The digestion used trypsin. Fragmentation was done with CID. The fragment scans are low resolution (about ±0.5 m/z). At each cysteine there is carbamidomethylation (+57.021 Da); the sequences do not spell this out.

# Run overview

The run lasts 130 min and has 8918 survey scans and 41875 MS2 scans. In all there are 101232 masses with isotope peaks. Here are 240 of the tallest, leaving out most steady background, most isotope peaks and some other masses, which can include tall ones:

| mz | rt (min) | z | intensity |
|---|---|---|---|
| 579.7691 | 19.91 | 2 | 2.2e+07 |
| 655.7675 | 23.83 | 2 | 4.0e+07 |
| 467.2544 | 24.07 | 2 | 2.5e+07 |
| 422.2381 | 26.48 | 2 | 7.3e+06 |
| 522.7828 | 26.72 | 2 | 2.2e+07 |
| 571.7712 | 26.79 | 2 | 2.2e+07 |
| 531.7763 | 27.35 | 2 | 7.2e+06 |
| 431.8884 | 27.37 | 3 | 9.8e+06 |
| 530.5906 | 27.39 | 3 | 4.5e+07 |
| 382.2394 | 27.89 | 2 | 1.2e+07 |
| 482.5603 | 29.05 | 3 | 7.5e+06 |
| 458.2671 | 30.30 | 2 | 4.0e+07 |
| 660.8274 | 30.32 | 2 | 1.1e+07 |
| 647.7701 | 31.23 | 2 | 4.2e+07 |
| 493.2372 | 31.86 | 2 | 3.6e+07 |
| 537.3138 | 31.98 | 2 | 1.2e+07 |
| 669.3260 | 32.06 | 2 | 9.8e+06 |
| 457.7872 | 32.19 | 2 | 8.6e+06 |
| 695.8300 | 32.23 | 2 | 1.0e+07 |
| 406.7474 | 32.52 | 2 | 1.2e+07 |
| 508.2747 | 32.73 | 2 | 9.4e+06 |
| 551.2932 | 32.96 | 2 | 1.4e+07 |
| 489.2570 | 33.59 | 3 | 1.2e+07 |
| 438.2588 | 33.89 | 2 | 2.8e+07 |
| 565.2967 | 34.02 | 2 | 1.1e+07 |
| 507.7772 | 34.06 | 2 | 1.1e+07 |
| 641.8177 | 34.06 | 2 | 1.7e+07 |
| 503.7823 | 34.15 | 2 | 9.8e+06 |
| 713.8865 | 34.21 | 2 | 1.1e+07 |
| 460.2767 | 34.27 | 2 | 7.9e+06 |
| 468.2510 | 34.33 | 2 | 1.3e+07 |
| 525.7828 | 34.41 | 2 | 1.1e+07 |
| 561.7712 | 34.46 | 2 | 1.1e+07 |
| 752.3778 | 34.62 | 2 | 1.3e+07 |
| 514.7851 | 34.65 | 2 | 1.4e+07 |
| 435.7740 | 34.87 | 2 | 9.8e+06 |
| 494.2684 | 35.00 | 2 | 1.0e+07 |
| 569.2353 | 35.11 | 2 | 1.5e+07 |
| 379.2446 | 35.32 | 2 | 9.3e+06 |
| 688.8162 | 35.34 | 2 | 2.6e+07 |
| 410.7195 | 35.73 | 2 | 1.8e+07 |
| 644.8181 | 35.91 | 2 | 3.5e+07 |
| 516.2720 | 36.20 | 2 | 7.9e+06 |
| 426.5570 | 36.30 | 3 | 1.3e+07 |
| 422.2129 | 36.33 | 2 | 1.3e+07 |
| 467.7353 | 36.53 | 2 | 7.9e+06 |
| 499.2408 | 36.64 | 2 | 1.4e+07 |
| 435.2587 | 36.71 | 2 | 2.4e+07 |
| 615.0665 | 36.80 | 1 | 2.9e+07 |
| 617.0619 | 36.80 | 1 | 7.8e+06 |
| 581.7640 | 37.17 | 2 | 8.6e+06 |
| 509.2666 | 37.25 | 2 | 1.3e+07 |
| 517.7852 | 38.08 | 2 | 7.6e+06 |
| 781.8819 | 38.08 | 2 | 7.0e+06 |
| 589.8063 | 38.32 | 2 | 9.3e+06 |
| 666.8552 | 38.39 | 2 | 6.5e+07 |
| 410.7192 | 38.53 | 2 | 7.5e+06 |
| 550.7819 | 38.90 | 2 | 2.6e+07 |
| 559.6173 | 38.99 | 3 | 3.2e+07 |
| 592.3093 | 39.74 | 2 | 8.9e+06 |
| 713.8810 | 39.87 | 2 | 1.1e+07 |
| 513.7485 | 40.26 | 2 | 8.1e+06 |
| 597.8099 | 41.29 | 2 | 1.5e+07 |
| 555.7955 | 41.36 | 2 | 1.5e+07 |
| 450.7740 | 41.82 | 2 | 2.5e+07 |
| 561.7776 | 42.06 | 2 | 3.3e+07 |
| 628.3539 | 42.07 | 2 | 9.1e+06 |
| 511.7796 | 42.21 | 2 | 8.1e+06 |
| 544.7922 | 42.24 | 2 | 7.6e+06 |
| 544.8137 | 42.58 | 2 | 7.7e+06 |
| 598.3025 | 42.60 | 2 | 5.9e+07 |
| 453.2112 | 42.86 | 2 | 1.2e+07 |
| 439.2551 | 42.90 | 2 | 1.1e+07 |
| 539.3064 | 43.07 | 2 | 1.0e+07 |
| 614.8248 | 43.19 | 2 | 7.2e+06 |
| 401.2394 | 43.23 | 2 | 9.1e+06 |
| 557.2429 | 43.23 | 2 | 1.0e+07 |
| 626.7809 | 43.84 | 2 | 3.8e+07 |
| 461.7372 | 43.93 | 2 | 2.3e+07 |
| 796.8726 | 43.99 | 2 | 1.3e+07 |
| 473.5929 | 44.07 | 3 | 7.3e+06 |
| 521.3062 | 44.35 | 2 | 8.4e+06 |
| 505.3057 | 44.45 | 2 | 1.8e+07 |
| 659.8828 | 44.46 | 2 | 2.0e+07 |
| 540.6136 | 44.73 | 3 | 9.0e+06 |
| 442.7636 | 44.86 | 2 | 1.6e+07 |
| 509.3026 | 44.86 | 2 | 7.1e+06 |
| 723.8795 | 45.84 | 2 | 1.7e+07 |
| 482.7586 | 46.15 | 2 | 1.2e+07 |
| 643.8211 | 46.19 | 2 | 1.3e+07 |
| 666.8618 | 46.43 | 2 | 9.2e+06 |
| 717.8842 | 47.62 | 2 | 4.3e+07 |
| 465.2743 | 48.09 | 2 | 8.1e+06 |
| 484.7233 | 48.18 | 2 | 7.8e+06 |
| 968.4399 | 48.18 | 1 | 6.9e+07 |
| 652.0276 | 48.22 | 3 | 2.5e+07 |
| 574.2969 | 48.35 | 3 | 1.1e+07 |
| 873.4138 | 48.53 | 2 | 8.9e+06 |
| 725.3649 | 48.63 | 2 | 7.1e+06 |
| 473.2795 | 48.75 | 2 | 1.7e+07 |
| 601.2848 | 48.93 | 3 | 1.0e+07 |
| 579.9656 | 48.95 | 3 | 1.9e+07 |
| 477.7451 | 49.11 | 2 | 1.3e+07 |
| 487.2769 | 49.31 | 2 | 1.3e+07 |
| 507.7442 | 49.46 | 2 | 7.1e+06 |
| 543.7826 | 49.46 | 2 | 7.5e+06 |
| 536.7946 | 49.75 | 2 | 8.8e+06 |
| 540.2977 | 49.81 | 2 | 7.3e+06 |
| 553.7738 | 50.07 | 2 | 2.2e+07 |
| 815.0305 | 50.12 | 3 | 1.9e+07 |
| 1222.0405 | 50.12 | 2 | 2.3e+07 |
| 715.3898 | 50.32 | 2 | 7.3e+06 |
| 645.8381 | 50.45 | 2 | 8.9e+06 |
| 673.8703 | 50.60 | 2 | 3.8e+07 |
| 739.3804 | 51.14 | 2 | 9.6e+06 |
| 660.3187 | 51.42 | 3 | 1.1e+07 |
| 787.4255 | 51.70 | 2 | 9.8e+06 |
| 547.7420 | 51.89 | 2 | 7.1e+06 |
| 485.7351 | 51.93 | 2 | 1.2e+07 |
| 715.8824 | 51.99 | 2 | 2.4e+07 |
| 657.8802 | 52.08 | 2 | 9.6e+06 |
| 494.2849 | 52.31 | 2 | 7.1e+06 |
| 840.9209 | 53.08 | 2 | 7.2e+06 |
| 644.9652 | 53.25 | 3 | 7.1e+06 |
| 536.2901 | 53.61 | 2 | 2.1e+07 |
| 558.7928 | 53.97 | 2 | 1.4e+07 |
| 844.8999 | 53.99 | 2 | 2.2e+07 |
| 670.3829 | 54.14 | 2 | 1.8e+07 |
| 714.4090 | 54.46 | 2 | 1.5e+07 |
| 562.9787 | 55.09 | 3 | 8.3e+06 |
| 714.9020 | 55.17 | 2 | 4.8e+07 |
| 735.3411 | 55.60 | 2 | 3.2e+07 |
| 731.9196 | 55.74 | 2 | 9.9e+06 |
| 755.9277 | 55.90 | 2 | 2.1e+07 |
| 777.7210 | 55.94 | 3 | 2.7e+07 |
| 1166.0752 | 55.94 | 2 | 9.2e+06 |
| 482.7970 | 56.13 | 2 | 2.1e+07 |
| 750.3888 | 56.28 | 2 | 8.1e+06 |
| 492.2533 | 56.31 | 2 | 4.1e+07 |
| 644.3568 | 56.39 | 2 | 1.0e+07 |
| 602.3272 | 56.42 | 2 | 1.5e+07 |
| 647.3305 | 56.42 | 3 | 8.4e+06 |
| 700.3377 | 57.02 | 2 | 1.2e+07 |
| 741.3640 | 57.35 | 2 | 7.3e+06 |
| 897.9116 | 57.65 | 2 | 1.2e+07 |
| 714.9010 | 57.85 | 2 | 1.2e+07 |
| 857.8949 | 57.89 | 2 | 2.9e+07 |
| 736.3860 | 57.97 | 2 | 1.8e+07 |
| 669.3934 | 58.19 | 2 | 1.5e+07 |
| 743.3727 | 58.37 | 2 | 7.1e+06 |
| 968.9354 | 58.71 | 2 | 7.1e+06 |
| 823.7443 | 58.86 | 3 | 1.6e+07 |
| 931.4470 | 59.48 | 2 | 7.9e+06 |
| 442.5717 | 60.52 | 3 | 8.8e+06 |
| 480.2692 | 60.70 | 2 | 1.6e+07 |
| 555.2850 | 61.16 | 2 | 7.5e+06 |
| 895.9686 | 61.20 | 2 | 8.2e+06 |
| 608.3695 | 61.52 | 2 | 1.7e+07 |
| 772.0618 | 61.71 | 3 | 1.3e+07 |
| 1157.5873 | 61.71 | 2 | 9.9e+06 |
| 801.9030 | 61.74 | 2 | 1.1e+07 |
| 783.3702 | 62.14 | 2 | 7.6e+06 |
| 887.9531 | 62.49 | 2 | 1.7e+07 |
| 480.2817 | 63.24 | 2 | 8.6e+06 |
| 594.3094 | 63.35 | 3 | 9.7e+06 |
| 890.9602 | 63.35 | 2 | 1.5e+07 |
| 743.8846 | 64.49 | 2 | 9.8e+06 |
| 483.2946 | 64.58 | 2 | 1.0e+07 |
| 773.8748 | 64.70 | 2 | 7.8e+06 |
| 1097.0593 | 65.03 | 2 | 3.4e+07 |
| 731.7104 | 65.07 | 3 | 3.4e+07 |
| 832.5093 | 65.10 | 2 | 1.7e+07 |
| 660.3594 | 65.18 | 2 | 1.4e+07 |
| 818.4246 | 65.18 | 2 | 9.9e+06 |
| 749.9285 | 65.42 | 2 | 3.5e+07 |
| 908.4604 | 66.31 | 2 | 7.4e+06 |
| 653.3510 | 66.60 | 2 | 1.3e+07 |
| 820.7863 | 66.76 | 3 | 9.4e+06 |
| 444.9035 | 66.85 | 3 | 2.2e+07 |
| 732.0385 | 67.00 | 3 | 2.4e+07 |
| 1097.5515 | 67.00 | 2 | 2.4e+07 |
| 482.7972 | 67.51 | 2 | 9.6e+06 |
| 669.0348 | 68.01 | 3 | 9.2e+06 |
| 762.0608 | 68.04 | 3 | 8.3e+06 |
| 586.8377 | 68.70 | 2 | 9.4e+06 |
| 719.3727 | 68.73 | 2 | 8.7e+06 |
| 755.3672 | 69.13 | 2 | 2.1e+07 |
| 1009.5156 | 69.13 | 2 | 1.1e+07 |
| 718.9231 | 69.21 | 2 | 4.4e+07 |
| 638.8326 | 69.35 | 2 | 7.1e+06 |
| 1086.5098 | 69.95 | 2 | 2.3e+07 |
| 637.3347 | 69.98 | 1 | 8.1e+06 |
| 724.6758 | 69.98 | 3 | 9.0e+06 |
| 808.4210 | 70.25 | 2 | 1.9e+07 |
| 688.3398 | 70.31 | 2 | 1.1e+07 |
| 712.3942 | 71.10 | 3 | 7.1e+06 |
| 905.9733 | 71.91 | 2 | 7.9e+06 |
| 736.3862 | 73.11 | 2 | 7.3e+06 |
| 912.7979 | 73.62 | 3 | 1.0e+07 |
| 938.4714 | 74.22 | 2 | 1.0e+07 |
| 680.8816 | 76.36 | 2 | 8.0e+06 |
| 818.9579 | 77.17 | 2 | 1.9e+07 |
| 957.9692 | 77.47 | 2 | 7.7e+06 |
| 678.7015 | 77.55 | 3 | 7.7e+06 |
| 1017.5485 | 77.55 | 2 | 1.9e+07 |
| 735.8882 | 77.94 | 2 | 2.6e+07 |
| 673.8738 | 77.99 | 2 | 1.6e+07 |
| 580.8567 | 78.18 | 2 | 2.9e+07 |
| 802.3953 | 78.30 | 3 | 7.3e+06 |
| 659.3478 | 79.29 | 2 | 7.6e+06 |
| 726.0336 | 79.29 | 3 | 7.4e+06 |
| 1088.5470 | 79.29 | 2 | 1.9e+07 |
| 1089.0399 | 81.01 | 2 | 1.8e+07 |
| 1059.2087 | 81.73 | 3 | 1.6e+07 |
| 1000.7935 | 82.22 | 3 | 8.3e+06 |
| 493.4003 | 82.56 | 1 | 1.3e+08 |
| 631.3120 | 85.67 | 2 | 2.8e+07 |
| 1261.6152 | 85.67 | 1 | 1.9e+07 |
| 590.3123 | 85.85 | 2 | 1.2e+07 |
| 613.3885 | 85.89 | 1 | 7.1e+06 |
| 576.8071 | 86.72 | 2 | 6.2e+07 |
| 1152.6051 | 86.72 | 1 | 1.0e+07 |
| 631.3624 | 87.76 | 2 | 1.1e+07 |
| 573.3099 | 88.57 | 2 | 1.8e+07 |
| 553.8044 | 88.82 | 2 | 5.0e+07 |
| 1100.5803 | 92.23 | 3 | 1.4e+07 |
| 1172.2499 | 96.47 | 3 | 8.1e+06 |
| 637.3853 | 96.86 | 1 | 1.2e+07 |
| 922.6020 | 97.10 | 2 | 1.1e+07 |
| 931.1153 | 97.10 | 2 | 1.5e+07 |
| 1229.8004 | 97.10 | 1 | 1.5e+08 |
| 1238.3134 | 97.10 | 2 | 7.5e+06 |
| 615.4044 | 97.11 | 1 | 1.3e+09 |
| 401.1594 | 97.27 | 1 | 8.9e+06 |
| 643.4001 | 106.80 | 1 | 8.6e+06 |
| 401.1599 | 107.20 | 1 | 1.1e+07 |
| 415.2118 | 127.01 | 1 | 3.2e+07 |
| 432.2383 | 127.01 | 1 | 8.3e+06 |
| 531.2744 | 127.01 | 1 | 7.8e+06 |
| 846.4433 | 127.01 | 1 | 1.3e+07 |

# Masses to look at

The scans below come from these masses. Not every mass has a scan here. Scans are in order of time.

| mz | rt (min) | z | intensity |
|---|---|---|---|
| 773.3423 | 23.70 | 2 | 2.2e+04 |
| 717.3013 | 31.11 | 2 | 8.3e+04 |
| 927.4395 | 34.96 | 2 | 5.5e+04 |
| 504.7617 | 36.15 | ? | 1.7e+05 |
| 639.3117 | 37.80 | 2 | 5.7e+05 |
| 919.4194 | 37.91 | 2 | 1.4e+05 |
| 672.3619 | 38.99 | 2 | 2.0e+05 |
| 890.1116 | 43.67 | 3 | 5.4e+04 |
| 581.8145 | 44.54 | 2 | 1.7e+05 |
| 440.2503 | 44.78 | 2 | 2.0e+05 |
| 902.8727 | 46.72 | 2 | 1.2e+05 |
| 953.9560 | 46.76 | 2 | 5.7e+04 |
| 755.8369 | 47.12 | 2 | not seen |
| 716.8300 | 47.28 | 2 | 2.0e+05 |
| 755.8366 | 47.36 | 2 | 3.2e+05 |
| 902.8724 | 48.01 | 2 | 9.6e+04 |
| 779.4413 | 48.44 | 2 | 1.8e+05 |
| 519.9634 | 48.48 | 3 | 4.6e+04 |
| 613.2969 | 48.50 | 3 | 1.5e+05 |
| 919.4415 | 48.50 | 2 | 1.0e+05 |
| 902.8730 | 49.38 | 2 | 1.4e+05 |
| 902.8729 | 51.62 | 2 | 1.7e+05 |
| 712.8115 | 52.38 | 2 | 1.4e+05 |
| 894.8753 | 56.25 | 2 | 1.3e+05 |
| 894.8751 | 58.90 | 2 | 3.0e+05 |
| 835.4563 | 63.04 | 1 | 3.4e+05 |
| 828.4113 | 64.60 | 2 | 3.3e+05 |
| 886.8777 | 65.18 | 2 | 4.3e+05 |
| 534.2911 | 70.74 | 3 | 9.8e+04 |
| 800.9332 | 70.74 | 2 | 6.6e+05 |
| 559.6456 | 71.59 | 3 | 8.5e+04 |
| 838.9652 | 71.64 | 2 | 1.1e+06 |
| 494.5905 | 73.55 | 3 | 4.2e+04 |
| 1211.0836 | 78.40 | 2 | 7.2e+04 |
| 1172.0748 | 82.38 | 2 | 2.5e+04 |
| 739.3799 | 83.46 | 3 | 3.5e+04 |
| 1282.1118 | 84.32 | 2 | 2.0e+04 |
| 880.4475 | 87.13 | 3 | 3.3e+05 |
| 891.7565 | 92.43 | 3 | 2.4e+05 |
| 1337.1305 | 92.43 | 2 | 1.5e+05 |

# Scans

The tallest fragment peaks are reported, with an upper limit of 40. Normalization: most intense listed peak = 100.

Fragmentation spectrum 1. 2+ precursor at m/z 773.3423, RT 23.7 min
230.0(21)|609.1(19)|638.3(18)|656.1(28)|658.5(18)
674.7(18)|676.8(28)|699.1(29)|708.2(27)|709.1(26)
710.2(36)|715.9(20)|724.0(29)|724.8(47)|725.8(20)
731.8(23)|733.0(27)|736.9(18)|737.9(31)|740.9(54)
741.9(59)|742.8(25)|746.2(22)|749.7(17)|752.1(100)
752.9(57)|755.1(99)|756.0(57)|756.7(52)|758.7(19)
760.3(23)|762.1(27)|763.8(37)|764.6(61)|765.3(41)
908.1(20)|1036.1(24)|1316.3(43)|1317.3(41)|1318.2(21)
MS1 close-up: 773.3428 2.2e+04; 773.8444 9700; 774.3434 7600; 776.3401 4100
Match: not identified

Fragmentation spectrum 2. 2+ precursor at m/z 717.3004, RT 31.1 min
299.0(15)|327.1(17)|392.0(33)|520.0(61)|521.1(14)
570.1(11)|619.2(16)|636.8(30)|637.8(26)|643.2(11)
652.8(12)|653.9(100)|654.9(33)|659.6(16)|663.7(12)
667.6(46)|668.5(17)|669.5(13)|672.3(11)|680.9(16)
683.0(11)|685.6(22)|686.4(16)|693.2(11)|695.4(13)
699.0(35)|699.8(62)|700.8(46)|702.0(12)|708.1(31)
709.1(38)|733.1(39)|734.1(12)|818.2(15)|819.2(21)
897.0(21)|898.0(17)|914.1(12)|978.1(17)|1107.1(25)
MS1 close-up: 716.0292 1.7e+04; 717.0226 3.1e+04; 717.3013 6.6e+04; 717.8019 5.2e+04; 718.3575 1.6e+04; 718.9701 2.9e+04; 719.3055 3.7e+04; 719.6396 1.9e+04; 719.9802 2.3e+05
Match: YYENMNVQCGR [firm, 99%]
Labelled peaks: 520.0 [y4], 733.1 [y6], 709.1 [prec-NH3++], 392.0 [y3], 708.1 [prec-H2O++], 1107.1 [y9], 897.0 [b7-NH3], 327.1 [b2], 978.1 [y8], 619.2 [y5], 299.0 [a2], 521.1 [y4 M+1], 734.1 [y6 M+1], 914.1 [b7], 683.0 [b5-H2O], 570.1 [b4]

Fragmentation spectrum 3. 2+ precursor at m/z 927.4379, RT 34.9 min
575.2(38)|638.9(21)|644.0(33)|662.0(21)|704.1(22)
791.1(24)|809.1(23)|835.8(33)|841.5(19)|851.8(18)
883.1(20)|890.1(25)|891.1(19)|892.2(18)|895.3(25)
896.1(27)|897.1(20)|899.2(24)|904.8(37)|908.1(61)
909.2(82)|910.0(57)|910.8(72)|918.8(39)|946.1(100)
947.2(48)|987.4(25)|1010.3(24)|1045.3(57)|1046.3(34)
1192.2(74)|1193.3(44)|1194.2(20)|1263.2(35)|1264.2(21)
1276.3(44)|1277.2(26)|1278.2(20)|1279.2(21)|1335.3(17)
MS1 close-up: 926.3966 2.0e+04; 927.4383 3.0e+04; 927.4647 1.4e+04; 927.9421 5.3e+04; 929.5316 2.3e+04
Match: TAEAM(ox)AAFVNQEGGTNVK [good, 90%]
Labelled peaks: 946.1 [y9], 1192.2 [y11], 908.1 [b9], 1045.3 [y10], 947.2 [y9 M+1], 1193.3 [y11 M+1], 575.2 [y6], 1263.2 [y12], 1046.3 [y10 M+1], 644.0 [b7-H2O], 890.1 [b9-H2O], 791.1 [b8-H2O], 809.1 [b8], 704.1 [y7], 662.0 [b7], 1279.2 [b12], 1264.2 [y12 M+1], 841.5 [y16++]

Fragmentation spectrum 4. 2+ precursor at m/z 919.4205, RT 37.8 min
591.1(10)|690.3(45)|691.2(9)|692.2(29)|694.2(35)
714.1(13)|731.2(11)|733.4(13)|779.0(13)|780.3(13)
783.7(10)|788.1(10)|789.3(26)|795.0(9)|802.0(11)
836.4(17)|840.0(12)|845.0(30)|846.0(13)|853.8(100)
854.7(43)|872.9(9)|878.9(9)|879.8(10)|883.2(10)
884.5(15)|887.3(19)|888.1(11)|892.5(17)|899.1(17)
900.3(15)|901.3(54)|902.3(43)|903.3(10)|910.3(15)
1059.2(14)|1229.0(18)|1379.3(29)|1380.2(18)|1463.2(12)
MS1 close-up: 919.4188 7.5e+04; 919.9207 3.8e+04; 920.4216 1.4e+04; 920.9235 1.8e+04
Match: DSAVQETAQESTSKDEL [firm, 99%]
Labelled peaks: 853.8 [b16++], 692.2 [y6], 789.3 [b15++], 910.3 [prec-H2O++], 1059.2 [b10], 733.4 [y13++], 779.0 [y7], 714.1 [b7-NH3], 802.0 [b8], 731.2 [b7], 591.1 [y5]

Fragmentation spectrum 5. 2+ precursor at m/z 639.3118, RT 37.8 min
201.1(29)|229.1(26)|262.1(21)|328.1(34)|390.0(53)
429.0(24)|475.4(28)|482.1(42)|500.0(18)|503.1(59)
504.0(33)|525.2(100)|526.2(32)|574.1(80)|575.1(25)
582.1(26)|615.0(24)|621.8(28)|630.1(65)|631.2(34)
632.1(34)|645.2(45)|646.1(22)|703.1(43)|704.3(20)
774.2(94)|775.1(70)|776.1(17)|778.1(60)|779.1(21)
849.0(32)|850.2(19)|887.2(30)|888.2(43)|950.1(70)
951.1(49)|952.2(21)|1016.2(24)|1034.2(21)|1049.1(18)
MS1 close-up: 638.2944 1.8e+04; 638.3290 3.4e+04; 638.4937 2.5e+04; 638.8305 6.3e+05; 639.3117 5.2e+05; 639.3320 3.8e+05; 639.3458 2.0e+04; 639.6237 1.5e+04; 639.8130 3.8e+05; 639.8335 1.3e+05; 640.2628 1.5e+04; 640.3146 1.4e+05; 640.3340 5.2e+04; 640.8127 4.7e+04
Match: DIVTADCLQSR [firm, 99%]
Labelled peaks: 525.2 [y9++], 950.1 [y8], 630.1 [prec-H2O++], 778.1 [y6], 503.1 [y4], 390.0 [y3], 951.1 [y8 M+1], 888.2 [b8], 482.1 [b5-H2O], 328.1 [b3], 849.0 [y7], 201.1 [a2], 229.1 [b2], 582.1 [y10++], 429.0 [b4], 1016.2 [b9], 615.0 [b6], 262.1 [y2], 779.1 [y6 M+1], 850.2 [y7 M+1], 500.0 [b5], 1049.1 [y9]

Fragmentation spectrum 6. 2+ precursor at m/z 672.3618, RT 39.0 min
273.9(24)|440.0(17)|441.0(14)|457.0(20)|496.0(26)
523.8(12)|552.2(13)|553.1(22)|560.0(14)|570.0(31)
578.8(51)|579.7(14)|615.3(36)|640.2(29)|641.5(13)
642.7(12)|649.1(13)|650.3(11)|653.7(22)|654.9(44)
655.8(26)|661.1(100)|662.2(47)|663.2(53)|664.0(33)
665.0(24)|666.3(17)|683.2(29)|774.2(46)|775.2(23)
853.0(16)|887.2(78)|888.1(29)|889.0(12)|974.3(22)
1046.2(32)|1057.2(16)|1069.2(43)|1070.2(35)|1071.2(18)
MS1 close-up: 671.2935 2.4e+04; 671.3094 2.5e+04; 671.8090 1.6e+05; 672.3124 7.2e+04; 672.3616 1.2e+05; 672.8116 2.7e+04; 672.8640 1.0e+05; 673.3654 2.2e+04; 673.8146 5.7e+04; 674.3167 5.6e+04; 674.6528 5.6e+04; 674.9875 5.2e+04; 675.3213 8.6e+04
Match: TNAGILLPESSNK [good, 85%]
Labelled peaks: 661.1 [y6], 887.2 [y8], 663.2 [prec-H2O++], 662.2 [y6 M+1], 774.2 [y7], 683.2 [b7], 888.1 [y8 M+1], 775.2 [y7 M+1], 553.1 [b6-NH3], 457.0 [b5], 440.0 [b5-NH3], 552.2 [b6-H2O]

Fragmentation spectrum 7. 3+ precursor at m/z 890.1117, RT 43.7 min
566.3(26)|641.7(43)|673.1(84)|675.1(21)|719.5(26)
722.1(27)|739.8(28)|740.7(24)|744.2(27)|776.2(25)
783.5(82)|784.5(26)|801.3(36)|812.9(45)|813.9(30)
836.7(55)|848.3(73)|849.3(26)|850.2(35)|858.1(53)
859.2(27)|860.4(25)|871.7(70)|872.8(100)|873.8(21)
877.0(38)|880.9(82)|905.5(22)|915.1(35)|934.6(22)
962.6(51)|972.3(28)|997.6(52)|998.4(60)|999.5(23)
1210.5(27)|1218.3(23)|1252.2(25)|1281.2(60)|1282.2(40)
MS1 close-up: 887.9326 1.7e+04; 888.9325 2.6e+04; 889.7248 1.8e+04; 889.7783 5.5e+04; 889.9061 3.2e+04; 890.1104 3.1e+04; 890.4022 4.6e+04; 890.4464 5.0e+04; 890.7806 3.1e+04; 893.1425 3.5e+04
Match: LASVPAGGGACVAVASGGAAAGGGGAPAAAESK at M+1 [good, 90%]
Labelled peaks: 673.1 [y7], 848.3 [b21++], 998.4 [b26++], 858.1 [y10], 962.6 [b25++], 812.9 [b20++], 877.0 [b22++], 801.3 [y9], 915.1 [y11], 972.3 [y12], 859.2 [y10 M+1], 1210.5 [b14], 744.2 [y8], 905.5 [b23++]

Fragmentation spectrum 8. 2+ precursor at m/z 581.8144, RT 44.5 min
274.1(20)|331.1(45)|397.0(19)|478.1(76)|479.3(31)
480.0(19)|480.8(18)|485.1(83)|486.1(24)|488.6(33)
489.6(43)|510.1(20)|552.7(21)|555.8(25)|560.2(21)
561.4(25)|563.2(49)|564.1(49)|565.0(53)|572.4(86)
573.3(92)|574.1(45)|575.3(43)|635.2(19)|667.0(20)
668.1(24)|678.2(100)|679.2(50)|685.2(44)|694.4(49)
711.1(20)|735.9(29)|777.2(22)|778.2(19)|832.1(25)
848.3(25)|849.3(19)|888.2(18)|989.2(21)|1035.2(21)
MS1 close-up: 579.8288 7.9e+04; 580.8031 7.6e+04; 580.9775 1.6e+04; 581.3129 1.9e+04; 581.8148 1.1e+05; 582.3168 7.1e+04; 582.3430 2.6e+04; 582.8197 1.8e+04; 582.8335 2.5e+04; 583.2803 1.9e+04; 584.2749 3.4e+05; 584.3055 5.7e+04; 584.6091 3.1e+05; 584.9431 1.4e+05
Match: GEQAVTVFGVR [firm, 99%]
Labelled peaks: 678.2 [y6], 572.4 [prec-H2O++], 485.1 [b5], 478.1 [y4], 679.2 [y6 M+1], 331.1 [y3], 685.2 [b7], 488.6 [y9++], 479.3 [y4 M+1], 848.3 [y8], 832.1 [b8], 486.1 [b5 M+1], 668.1 [b7-NH3], 777.2 [y7], 560.2 [y5-NH3], 274.1 [y2]

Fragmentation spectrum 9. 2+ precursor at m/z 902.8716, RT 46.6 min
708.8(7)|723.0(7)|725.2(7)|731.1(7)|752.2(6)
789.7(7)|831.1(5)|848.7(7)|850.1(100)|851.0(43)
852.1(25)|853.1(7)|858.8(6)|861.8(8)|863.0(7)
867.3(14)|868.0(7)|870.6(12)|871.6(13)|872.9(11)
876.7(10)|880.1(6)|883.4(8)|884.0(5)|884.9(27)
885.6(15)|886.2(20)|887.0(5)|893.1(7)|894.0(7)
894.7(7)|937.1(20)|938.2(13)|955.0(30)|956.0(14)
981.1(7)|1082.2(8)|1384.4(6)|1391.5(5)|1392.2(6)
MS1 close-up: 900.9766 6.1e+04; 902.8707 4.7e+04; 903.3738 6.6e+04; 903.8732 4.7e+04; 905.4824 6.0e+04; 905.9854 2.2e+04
Match: LFEDAM(ox)TMPGGM(ox)GEMR [speculative, 35%] or LFEDAM(ox)TMPGGMGEM(ox)R [speculative, 20%]
Labelled peaks (top candidate): 850.1 [y8], 851.0 [y8 M+1], 955.0 [b8], 937.1 [b8-H2O], 956.0 [b8 M+1], 938.2 [b8-H2O M+1], 1082.2 [y10], 981.1 [y9], 723.0 [b6]

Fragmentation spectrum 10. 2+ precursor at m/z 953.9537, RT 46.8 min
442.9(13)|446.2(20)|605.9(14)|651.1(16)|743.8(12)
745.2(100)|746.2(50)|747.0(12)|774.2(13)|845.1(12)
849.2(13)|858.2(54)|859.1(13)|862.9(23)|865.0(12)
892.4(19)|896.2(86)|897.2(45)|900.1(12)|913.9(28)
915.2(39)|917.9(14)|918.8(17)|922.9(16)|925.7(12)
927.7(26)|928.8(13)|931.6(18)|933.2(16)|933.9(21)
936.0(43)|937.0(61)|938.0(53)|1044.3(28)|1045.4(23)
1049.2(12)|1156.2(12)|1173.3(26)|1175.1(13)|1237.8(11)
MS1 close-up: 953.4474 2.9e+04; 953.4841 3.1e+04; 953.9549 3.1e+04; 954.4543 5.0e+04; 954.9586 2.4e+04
Match: (pyro)-QSDEYKESVLPSDVTAR [good, 90%]
Labelled peaks: 745.2 [y7], 858.2 [y8], 746.2 [y7 M+1], 1044.3 [y10], 1173.3 [y11], 862.9 [b7], 1045.4 [y10 M+1], 446.2 [y4], 651.1 [y12++], 933.2 [b8-NH3], 605.9 [b5], 859.1 [y8 M+1], 442.9 [b4], 1049.2 [b9], 845.1 [b7-H2O]

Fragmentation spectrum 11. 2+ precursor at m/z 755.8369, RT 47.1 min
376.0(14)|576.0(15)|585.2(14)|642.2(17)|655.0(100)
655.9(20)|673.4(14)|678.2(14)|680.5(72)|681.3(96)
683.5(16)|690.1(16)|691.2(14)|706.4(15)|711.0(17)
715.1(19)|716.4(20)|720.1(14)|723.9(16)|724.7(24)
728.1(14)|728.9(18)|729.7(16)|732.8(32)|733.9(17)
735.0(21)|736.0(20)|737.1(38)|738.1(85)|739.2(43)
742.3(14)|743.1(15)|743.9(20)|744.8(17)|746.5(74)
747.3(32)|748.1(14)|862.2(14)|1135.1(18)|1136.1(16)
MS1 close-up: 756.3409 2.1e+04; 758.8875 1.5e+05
Match: TDAEGGFGSDVVATAN [speculative, 25%]
Labelled peaks: 746.5 [prec-H2O++], 678.2 [b7], 376.0 [y4]

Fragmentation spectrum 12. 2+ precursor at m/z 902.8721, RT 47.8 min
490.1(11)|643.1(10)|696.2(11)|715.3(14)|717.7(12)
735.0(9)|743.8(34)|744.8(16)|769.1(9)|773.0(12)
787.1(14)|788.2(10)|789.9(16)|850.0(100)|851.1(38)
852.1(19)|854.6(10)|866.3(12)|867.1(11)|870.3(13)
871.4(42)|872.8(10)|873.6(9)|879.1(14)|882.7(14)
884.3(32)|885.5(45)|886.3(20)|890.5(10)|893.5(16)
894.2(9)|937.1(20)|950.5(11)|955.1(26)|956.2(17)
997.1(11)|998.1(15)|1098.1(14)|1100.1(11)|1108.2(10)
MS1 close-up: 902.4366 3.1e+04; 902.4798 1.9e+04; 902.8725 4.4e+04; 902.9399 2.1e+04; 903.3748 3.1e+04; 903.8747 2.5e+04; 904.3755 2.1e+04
Match: LFEDAMTM(ox)PGGMGEM(ox)R [tentative, 45%] or LFEDAMTM(ox)PGGM(ox)GEMR [tentative, 40%]
Labelled peaks (top candidate): 850.0 [y8], 851.1 [y8 M+1], 955.1 [b8], 937.1 [b8-H2O], 956.2 [b8 M+1], 1098.1 [y10], 696.2 [y6], 997.1 [y9], 735.0 [y7-H2O]

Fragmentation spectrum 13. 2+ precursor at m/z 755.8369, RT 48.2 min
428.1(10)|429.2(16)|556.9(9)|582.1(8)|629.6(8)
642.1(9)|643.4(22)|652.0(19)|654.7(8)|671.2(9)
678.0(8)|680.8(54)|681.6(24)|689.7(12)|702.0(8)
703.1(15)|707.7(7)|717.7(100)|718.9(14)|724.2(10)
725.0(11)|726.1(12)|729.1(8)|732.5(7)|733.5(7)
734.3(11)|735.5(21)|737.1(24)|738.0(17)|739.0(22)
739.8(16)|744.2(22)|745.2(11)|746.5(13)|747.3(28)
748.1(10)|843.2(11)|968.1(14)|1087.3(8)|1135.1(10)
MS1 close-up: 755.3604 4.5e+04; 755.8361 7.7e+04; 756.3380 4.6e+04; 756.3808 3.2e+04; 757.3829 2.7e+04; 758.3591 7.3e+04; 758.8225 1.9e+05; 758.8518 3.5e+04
Match: TDAEGGFGSDVVATAN [tentative, 45%]
Labelled peaks: 735.5 [b8]

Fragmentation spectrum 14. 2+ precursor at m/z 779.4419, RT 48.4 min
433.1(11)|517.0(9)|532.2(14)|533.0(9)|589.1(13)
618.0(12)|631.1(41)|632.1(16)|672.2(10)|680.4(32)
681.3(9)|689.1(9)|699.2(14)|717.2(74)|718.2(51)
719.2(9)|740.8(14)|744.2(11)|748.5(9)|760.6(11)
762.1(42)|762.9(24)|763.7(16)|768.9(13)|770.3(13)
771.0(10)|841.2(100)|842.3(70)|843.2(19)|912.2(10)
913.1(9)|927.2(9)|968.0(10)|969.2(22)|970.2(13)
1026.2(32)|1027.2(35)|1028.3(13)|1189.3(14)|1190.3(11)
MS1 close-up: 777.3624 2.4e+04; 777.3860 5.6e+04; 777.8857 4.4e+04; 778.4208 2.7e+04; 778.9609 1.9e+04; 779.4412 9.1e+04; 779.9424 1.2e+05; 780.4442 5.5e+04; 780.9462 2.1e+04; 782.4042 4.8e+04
Match: VVVAYGGAPISQQLR [firm, 99%]
Labelled peaks: 841.2 [y7], 717.2 [b8], 842.3 [y7 M+1], 631.1 [y5], 1026.2 [y10], 680.4 [y13++], 969.2 [y9], 632.1 [y5 M+1], 532.2 [b5], 1189.3 [y11], 699.2 [b8-H2O], 589.1 [b6], 770.3 [prec-H2O++], 970.2 [y9 M+1], 744.2 [y6], 1190.3 [y11 M+1], 912.2 [y8], 927.2 [b10]

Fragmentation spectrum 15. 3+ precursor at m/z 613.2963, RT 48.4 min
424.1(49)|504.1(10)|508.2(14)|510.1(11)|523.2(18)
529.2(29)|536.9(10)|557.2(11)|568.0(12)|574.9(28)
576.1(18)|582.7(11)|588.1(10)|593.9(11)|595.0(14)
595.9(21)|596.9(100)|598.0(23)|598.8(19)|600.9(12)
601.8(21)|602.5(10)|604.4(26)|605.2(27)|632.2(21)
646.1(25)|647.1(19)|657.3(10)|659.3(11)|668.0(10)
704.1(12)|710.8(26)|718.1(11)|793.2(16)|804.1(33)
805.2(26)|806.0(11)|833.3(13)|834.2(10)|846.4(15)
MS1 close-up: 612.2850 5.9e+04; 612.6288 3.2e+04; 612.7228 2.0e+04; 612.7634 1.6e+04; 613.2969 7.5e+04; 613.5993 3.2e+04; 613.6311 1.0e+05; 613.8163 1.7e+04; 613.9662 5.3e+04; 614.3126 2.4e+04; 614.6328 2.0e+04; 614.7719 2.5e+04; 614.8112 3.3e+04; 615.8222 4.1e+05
Against scan 3, this peptide measures about 15.99 Da lighter. Recurring here: scan 3's y7. Moved by the same mass, divided by the ion's charge: that scan's b7 to 646.1, b8 to 793.2, y16++ to 833.3.
Match: TAEAMAAFVNQEGGTNVK [good, 90%]
Labelled peaks: 596.9 [y11++], 574.9 [b6 or y6], 646.1 [b7], 632.2 [y12++ or b12++], 523.2 [y10++], 793.2 [b8], 846.4 [b17++], 833.3 [y16++], 704.1 [y7], 504.1 [b5]

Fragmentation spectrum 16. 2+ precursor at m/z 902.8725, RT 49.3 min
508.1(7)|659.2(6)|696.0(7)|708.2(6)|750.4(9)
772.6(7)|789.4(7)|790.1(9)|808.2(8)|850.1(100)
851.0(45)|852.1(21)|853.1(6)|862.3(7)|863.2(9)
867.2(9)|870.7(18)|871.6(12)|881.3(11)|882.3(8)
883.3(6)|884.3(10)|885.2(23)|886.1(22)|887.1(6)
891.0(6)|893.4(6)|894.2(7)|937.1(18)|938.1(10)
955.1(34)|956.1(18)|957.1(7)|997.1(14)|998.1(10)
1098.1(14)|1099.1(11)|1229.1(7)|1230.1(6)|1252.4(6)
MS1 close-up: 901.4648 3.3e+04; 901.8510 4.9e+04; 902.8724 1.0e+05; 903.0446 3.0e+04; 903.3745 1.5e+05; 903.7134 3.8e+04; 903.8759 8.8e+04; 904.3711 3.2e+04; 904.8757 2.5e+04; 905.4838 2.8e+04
Match: LFEDAMTM(ox)PGGMGEM(ox)R [fair, 70%] or LFEDAMTM(ox)PGGM(ox)GEMR [speculative, 30%]
Labelled peaks (top candidate): 850.1 [y8], 851.0 [y8 M+1], 955.1 [b8], 937.1 [b8-H2O], 956.1 [b8 M+1], 1098.1 [y10], 997.1 [y9], 1099.1 [y10 M+1], 998.1 [y9 M+1], 938.1 [b8-H2O M+1], 790.1 [b7-H2O], 808.2 [b7], 772.6 [y14++], 508.1 [y4], 1229.1 [y11], 696.0 [y6], 708.2 [y13++], 1230.1 [y11 M+1]

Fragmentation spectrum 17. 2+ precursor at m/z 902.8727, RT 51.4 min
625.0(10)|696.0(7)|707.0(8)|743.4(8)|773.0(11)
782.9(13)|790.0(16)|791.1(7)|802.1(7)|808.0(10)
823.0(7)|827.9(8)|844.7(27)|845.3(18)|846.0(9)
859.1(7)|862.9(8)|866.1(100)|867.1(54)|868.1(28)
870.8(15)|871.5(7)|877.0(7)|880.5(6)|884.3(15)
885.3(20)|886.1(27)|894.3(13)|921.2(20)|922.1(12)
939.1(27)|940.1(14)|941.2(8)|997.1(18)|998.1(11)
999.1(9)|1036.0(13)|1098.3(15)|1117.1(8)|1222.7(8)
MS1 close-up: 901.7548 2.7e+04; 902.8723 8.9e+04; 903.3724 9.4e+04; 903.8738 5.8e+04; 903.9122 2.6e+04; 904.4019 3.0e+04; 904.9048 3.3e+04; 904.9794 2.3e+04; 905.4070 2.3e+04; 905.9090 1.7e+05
Match: LFEDAMTMPGGM(ox)GEM(ox)R [good, 90%]
Labelled peaks: 866.1 [y8], 867.1 [y8 M+1], 939.1 [b8], 921.2 [b8-H2O], 997.1 [y9], 790.0 [b7-H2O], 1098.3 [y10], 940.1 [b8 M+1], 1036.0 [b9], 922.1 [b8-H2O M+1], 998.1 [y9 M+1], 808.0 [b7], 707.0 [b6], 791.1 [b7-H2O M+1]

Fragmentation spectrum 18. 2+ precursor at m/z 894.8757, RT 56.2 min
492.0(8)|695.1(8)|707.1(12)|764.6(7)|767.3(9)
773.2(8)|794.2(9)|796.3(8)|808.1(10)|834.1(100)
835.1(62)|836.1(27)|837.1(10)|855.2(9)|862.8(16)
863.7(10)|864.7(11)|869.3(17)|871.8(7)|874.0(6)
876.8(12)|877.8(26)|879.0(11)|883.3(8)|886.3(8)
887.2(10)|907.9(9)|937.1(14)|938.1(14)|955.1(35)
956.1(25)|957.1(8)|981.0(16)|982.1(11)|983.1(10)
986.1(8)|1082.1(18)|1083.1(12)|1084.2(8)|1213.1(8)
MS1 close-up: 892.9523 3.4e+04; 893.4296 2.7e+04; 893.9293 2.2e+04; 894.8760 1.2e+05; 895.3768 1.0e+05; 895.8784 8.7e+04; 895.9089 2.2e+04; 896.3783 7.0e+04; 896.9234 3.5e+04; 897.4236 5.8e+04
Against scan 17, the neutral mass is about 15.99 Da lighter. Shared peaks include scan 17's b6 and b7. Shifted by that mass: that scan's y9 to 981.0, y10 to 1082.1.
Match: LFEDAMTM(ox)PGGMGEMR [good, 90%]
Labelled peaks: 834.1 [y8], 835.1 [y8 M+1], 955.1 [b8], 956.1 [b8 M+1], 1082.1 [y10], 981.0 [y9], 937.1 [b8-H2O], 1083.1 [y10 M+1], 707.1 [b6], 982.1 [y9 M+1], 808.1 [b7], 492.0 [y4], 1213.1 [y11], 764.6 [y14++]

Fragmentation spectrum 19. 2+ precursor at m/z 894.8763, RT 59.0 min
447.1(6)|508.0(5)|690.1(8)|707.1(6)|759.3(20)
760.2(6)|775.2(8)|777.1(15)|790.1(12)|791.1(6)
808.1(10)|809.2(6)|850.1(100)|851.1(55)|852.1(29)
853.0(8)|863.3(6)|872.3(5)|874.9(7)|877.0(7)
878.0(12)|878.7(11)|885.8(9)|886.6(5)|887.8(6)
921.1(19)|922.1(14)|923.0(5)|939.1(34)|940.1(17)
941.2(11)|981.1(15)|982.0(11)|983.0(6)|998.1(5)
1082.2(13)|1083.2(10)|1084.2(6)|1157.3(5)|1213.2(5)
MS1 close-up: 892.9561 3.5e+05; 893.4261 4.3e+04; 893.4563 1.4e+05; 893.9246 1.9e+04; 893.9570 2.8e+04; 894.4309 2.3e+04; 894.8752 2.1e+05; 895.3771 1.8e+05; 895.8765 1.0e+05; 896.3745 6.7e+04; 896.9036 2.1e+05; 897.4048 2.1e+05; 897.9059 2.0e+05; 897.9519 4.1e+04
The same precursor as scan 18, but 3 min later. A modification may sit on another residue here, which would move the fragments between the two sites. Recurring here: that scan's b6, b7, y9, y10 and y11.
Match: LFEDAMTMPGGMGEM(ox)R [tentative, 60%] or LFEDAMTMPGGM(ox)GEMR [speculative, 30%]
Labelled peaks (top candidate): 850.1 [y8], 851.1 [y8 M+1], 939.1 [b8], 921.1 [b8-H2O], 940.1 [b8 M+1], 981.1 [y9], 922.1 [b8-H2O M+1], 1082.2 [y10], 790.1 [b7-H2O], 982.0 [y9 M+1], 808.1 [b7], 1083.2 [y10 M+1], 885.8 [prec-H2O++], 707.1 [b6], 809.2 [b7 M+1], 508.0 [y4], 1213.2 [y11]

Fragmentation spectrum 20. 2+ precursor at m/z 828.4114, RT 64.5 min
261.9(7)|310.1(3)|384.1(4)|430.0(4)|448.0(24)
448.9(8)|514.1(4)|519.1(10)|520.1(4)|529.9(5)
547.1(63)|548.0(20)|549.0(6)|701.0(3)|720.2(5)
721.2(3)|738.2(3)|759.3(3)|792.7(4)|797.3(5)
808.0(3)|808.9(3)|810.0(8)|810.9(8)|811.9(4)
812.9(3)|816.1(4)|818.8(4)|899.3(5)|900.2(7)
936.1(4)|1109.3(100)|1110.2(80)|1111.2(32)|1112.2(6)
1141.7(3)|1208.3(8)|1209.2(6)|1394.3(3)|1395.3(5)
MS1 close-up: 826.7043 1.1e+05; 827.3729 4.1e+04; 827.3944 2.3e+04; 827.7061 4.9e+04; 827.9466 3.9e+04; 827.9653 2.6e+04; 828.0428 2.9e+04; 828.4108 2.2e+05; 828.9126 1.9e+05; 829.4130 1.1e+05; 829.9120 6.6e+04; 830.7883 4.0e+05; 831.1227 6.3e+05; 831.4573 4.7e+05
Match: NM(ox)WVPEYPTLVYK [good, 90%]
Labelled peaks: 1109.3 [y9], 1110.2 [y9 M+1], 547.1 [b4], 448.0 [b3], 548.0 [b4 M+1], 519.1 [a4], 1208.3 [y10], 448.9 [b3 M+1], 261.9 [b2], 1209.2 [y10 M+1], 720.2 [y6], 529.9 [b4-NH3], 430.0 [b3-H2O], 936.1 [b7], 310.1 [y2]

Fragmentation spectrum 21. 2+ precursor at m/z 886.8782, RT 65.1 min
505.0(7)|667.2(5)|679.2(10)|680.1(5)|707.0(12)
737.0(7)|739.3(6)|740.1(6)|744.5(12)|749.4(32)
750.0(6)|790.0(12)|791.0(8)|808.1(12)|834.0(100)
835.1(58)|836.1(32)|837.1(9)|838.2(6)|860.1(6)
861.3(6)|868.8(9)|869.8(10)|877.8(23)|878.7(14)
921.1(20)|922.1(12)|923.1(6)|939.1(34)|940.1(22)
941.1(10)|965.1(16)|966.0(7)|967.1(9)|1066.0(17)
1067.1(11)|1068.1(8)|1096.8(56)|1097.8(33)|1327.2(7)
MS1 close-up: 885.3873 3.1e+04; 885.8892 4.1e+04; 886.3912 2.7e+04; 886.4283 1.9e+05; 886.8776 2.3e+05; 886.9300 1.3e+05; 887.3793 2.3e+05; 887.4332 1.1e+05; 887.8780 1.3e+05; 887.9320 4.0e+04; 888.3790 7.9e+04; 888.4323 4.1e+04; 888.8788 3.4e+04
Against scan 18, this peptide measures about 16.00 Da lighter. Recurring here: that scan's b6, b7 and y8. Moved by the same mass: scan 18's b8 to 939.1, y9 to 965.1, y10 to 1066.0.
Match: LFEDAMTMPGGMGEMR [good, 90%]
Labelled peaks: 834.0 [y8], 835.1 [y8 M+1], 939.1 [b8], 877.8 [prec-H2O++], 940.1 [b8 M+1], 921.1 [b8-H2O], 1066.0 [y10], 965.1 [y9], 707.0 [b6], 922.1 [b8-H2O M+1], 790.0 [b7-H2O], 808.1 [b7], 1067.1 [y10 M+1], 791.0 [b7-H2O M+1], 966.0 [y9 M+1], 737.0 [y7], 505.0 [b4]

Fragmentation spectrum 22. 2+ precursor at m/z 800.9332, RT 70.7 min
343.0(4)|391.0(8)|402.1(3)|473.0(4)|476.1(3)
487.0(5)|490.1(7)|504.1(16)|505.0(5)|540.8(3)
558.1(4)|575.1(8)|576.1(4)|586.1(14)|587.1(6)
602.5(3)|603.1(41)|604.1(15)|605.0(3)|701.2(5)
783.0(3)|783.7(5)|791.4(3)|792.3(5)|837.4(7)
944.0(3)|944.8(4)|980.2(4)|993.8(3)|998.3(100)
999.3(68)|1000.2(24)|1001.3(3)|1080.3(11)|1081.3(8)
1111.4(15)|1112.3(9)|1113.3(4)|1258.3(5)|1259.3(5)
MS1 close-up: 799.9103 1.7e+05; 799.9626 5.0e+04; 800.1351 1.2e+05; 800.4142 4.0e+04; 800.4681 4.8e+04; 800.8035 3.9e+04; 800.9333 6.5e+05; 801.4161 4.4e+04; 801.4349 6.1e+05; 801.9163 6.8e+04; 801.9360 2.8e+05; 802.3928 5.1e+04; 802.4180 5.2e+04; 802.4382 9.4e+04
Match: VNEFLPAEDAIAAIK [good, 90%]
Labelled peaks: 998.3 [y10], 999.3 [y10 M+1], 603.1 [b5], 604.1 [b5 M+1], 1111.4 [y11], 586.1 [y6 or b5-NH3], 1112.3 [y11 M+1], 575.1 [a5], 490.1 [b4], 701.2 [y7], 343.0 [b3], 473.0 [b4-NH3], 980.2 [y10-H2O], 402.1 [y4]

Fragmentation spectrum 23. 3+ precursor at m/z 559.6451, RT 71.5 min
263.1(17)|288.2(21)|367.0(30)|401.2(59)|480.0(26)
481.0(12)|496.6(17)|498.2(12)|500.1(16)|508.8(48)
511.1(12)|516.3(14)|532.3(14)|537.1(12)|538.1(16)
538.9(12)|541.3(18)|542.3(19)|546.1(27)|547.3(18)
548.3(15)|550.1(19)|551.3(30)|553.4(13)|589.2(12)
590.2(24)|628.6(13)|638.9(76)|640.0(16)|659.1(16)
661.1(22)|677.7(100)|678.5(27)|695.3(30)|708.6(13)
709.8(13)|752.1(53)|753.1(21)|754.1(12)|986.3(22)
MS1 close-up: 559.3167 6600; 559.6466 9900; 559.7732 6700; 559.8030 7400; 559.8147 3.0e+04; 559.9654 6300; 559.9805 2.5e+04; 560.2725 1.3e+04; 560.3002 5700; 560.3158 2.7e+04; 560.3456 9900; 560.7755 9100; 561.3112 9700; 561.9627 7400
Match: ISLALYDDTGAGVLIR [good, 90%]
Labelled peaks: 638.9 [b13++], 401.2 [y3], 752.1 [b15++], 508.8 [y10++], 695.3 [b14++], 590.2 [y11++], 661.1 [b6], 288.2 [y2], 496.6 [b9++], 500.1 [y4], 516.3 [b10-H2O++], 589.2 [b12++], 498.2 [b5]

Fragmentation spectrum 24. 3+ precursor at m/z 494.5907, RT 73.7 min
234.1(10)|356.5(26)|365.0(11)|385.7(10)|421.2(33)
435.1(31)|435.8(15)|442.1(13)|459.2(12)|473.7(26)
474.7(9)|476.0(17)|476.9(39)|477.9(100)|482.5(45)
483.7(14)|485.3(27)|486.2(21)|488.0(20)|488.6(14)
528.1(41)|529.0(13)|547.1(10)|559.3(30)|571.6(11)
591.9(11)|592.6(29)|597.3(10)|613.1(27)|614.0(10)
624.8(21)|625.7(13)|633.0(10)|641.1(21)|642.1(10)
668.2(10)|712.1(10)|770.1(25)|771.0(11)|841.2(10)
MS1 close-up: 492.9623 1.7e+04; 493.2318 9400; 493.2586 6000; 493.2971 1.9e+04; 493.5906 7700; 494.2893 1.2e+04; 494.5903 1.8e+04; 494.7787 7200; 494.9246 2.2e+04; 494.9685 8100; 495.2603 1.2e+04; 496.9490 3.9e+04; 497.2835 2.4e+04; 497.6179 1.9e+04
Match: no confident match

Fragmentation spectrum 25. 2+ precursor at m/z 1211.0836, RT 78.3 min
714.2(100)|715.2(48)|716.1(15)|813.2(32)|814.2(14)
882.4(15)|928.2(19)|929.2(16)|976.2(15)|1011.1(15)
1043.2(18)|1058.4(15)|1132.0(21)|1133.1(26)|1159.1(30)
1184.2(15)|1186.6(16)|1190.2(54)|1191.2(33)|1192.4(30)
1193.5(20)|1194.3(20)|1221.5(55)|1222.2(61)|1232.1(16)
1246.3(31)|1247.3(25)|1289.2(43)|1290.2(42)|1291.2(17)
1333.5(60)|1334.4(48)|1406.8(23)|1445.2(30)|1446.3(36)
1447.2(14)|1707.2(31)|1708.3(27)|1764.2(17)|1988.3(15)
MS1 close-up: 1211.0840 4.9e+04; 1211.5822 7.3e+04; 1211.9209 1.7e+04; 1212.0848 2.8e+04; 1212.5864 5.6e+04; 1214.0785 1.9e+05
Match: TGFQN(deam)GELQGVVFDDVPEALER [tentative, 50%] or TGFQNGELQ(deam)GVVFDDVPEALER [speculative, 10%]
Labelled peaks (top candidate): 714.2 [y6], 1190.2 [y10], 715.2 [y6 M+1], 1289.2 [y11], 1290.2 [y11 M+1], 1191.2 [y10 M+1], 813.2 [y7], 1132.0 [y20++], 928.2 [y8], 1043.2 [y9], 976.2 [b9], 1058.4 [y19++], 814.2 [y7 M+1]

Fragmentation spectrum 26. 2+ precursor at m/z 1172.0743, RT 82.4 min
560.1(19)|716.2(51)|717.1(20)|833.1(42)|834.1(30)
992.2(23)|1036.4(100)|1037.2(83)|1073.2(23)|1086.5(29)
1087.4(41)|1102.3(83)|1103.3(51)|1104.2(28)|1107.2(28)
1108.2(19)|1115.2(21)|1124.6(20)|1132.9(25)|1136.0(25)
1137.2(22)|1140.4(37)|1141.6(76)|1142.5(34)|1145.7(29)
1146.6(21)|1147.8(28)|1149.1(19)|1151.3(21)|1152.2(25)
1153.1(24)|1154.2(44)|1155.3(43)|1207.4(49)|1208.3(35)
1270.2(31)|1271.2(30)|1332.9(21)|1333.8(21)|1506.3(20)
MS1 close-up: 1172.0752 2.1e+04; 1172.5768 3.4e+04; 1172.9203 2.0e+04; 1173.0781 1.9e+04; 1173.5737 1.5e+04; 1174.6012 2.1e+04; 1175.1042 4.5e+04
Match: GITPVFDEDVYDYLGVENAVK [good, 90%]
Labelled peaks: 1036.4 [y18++], 716.2 [y7], 1087.4 [y19++], 1270.2 [y11], 1271.2 [y11 M+1], 1107.2 [y10], 1073.2 [b10], 992.2 [y9], 717.1 [y7 M+1], 560.1 [y5], 1108.2 [y10 M+1]

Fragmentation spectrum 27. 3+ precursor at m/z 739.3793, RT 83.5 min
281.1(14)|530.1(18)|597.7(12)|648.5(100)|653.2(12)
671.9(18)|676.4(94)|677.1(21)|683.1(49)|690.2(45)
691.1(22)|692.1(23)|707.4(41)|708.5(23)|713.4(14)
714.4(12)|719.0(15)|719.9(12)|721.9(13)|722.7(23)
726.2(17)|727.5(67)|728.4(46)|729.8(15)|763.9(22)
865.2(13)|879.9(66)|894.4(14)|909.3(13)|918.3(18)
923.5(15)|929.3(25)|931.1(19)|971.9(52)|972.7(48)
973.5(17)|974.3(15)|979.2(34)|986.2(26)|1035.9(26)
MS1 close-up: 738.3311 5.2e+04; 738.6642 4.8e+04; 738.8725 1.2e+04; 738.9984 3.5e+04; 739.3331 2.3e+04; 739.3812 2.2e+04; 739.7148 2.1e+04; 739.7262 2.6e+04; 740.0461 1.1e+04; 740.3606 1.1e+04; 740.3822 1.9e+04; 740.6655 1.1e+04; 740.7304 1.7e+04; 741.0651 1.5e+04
Match: ALYYIIM(ox)QCLGAICGAGVVK [tentative, 60%]
Labelled peaks: 690.2 [y7], 707.4 [b12++], 986.2 [b18++], 691.1 [y7 M+1], 763.9 [b13++], 530.1 [y6], 671.9 [b11++]

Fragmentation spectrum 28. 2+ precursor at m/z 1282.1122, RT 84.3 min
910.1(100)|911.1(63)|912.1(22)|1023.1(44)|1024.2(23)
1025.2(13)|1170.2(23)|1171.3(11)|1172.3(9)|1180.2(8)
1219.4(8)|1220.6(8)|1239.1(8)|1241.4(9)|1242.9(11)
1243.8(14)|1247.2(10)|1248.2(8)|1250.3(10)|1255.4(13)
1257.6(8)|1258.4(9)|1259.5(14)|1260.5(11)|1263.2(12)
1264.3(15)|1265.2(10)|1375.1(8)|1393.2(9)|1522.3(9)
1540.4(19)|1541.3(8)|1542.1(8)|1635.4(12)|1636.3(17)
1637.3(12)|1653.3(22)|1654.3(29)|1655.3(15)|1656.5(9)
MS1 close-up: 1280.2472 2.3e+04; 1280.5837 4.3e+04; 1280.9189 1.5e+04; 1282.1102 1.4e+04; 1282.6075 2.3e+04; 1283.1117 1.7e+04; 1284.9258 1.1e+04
Match: AAEMITQTFGETLFLPETECFK [tentative, 60%]
Labelled peaks: 910.1 [y7], 911.1 [y7 M+1], 1023.1 [y8], 1024.2 [y8 M+1], 1170.2 [y9], 1540.4 [b14], 1263.2 [b12-NH3], 1171.3 [y9 M+1], 1522.3 [b14-H2O], 1393.2 [b13], 1541.3 [b14 M+1]

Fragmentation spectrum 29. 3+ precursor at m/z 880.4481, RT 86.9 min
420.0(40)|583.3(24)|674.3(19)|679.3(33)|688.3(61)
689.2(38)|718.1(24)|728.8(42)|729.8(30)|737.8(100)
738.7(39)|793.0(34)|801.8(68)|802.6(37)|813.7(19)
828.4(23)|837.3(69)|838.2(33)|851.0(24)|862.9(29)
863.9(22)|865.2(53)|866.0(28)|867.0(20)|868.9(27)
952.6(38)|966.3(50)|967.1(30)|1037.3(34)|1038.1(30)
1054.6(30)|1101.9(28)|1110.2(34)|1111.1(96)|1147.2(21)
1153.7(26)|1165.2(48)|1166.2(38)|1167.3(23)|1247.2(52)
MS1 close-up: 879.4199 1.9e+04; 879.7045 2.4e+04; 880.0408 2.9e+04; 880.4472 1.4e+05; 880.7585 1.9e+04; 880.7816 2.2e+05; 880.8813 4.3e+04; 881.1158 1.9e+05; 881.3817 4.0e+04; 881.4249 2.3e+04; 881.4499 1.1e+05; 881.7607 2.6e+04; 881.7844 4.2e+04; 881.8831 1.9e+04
Match: VFTQPHYLQNFVQATFNALSADK [good, 90%]
Labelled peaks: 737.8 [b12++], 837.3 [b14++], 801.8 [b13++], 688.3 [b11++], 865.2 [y8], 1247.2 [b22++], 966.3 [y9], 728.8 [b12-H2O++], 420.0 [y4], 1110.2 [b19++], 1037.3 [y10], 967.1 [y9 M+1], 1101.9 [b19-NH3++ or b19-H2O++], 866.0 [y8 M+1], 1153.7 [b20++], 583.3 [y11++], 718.1 [y7], 828.4 [b14-H2O++]

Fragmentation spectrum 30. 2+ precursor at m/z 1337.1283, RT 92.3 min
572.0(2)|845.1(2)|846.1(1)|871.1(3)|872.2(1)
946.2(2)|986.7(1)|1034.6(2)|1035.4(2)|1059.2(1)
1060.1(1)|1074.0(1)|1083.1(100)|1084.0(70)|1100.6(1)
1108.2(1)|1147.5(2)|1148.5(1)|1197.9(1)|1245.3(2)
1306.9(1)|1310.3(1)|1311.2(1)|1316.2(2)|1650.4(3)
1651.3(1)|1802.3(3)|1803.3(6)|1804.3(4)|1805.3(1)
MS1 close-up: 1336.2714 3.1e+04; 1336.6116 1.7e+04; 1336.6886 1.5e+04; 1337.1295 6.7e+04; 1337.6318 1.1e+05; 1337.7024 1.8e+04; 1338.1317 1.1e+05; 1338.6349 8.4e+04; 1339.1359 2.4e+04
Match: DYTEPPPAPLFEAGELTSWSFYR [firm, 99%]
Labelled peaks: 1083.1 [y19++], 871.1 [b8], 845.1 [y6], 572.0 [y4], 1245.3 [y10], 1147.5 [y20++], 946.2 [y7], 872.2 [b8 M+1], 846.1 [y6 M+1]

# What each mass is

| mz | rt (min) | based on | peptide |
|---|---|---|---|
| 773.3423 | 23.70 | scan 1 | unknown |
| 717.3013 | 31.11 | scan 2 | YYENMNVQCGR |
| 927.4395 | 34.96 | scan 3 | TAEAM(ox)AAFVNQEGGTNVK |
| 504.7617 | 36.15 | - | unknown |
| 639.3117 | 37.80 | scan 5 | DIVTADCLQSR |
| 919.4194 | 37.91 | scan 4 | DSAVQETAQESTSKDEL |
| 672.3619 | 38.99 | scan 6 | TNAGILLPESSNK |
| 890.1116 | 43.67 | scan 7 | LASVPAGGGACVAVASGGAAAGGGGAPAAAESK at M+1 |
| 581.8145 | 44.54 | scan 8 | GEQAVTVFGVR |
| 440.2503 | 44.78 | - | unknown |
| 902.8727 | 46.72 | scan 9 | LFEDAM(ox)TMPGGM(ox)GEMR (only a guess) |
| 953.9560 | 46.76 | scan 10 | (pyro)-QSDEYKESVLPSDVTAR |
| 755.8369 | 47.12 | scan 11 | TDAEGGFGSDVVATAN (only a guess) |
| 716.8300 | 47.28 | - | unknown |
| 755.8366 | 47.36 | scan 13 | TDAEGGFGSDVVATAN (only a guess) |
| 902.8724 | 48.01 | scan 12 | LFEDAMTM(ox)PGGMGEM(ox)R (site uncertain) |
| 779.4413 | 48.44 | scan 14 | VVVAYGGAPISQQLR |
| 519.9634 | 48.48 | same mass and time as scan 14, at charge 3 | VVVAYGGAPISQQLR |
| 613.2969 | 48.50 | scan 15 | TAEAMAAFVNQEGGTNVK |
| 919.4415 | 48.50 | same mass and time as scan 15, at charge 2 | TAEAMAAFVNQEGGTNVK |
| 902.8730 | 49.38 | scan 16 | LFEDAMTM(ox)PGGMGEM(ox)R (site uncertain) |
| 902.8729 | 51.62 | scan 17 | LFEDAMTMPGGM(ox)GEM(ox)R |
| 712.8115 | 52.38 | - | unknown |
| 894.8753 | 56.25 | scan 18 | LFEDAMTM(ox)PGGMGEMR |
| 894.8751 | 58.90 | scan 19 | LFEDAMTMPGGMGEM(ox)R (site uncertain) |
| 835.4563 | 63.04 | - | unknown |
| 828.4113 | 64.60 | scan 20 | NM(ox)WVPEYPTLVYK |
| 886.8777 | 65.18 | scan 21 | LFEDAMTMPGGMGEMR |
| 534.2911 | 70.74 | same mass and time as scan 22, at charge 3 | VNEFLPAEDAIAAIK |
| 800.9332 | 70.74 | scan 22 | VNEFLPAEDAIAAIK |
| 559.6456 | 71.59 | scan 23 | ISLALYDDTGAGVLIR |
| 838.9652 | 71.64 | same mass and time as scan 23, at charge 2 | ISLALYDDTGAGVLIR |
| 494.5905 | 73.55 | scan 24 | unknown |
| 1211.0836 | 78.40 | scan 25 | TGFQN(deam)GELQGVVFDDVPEALER (only a guess) |
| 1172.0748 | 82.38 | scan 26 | GITPVFDEDVYDYLGVENAVK |
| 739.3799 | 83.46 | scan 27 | ALYYIIM(ox)QCLGAICGAGVVK (uncertain) |
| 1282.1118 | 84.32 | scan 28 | AAEMITQTFGETLFLPETECFK (uncertain) |
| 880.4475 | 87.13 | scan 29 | VFTQPHYLQNFVQATFNALSADK |
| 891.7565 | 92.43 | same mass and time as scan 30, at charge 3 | DYTEPPPAPLFEAGELTSWSFYR |
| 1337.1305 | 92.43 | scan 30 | DYTEPPPAPLFEAGELTSWSFYR |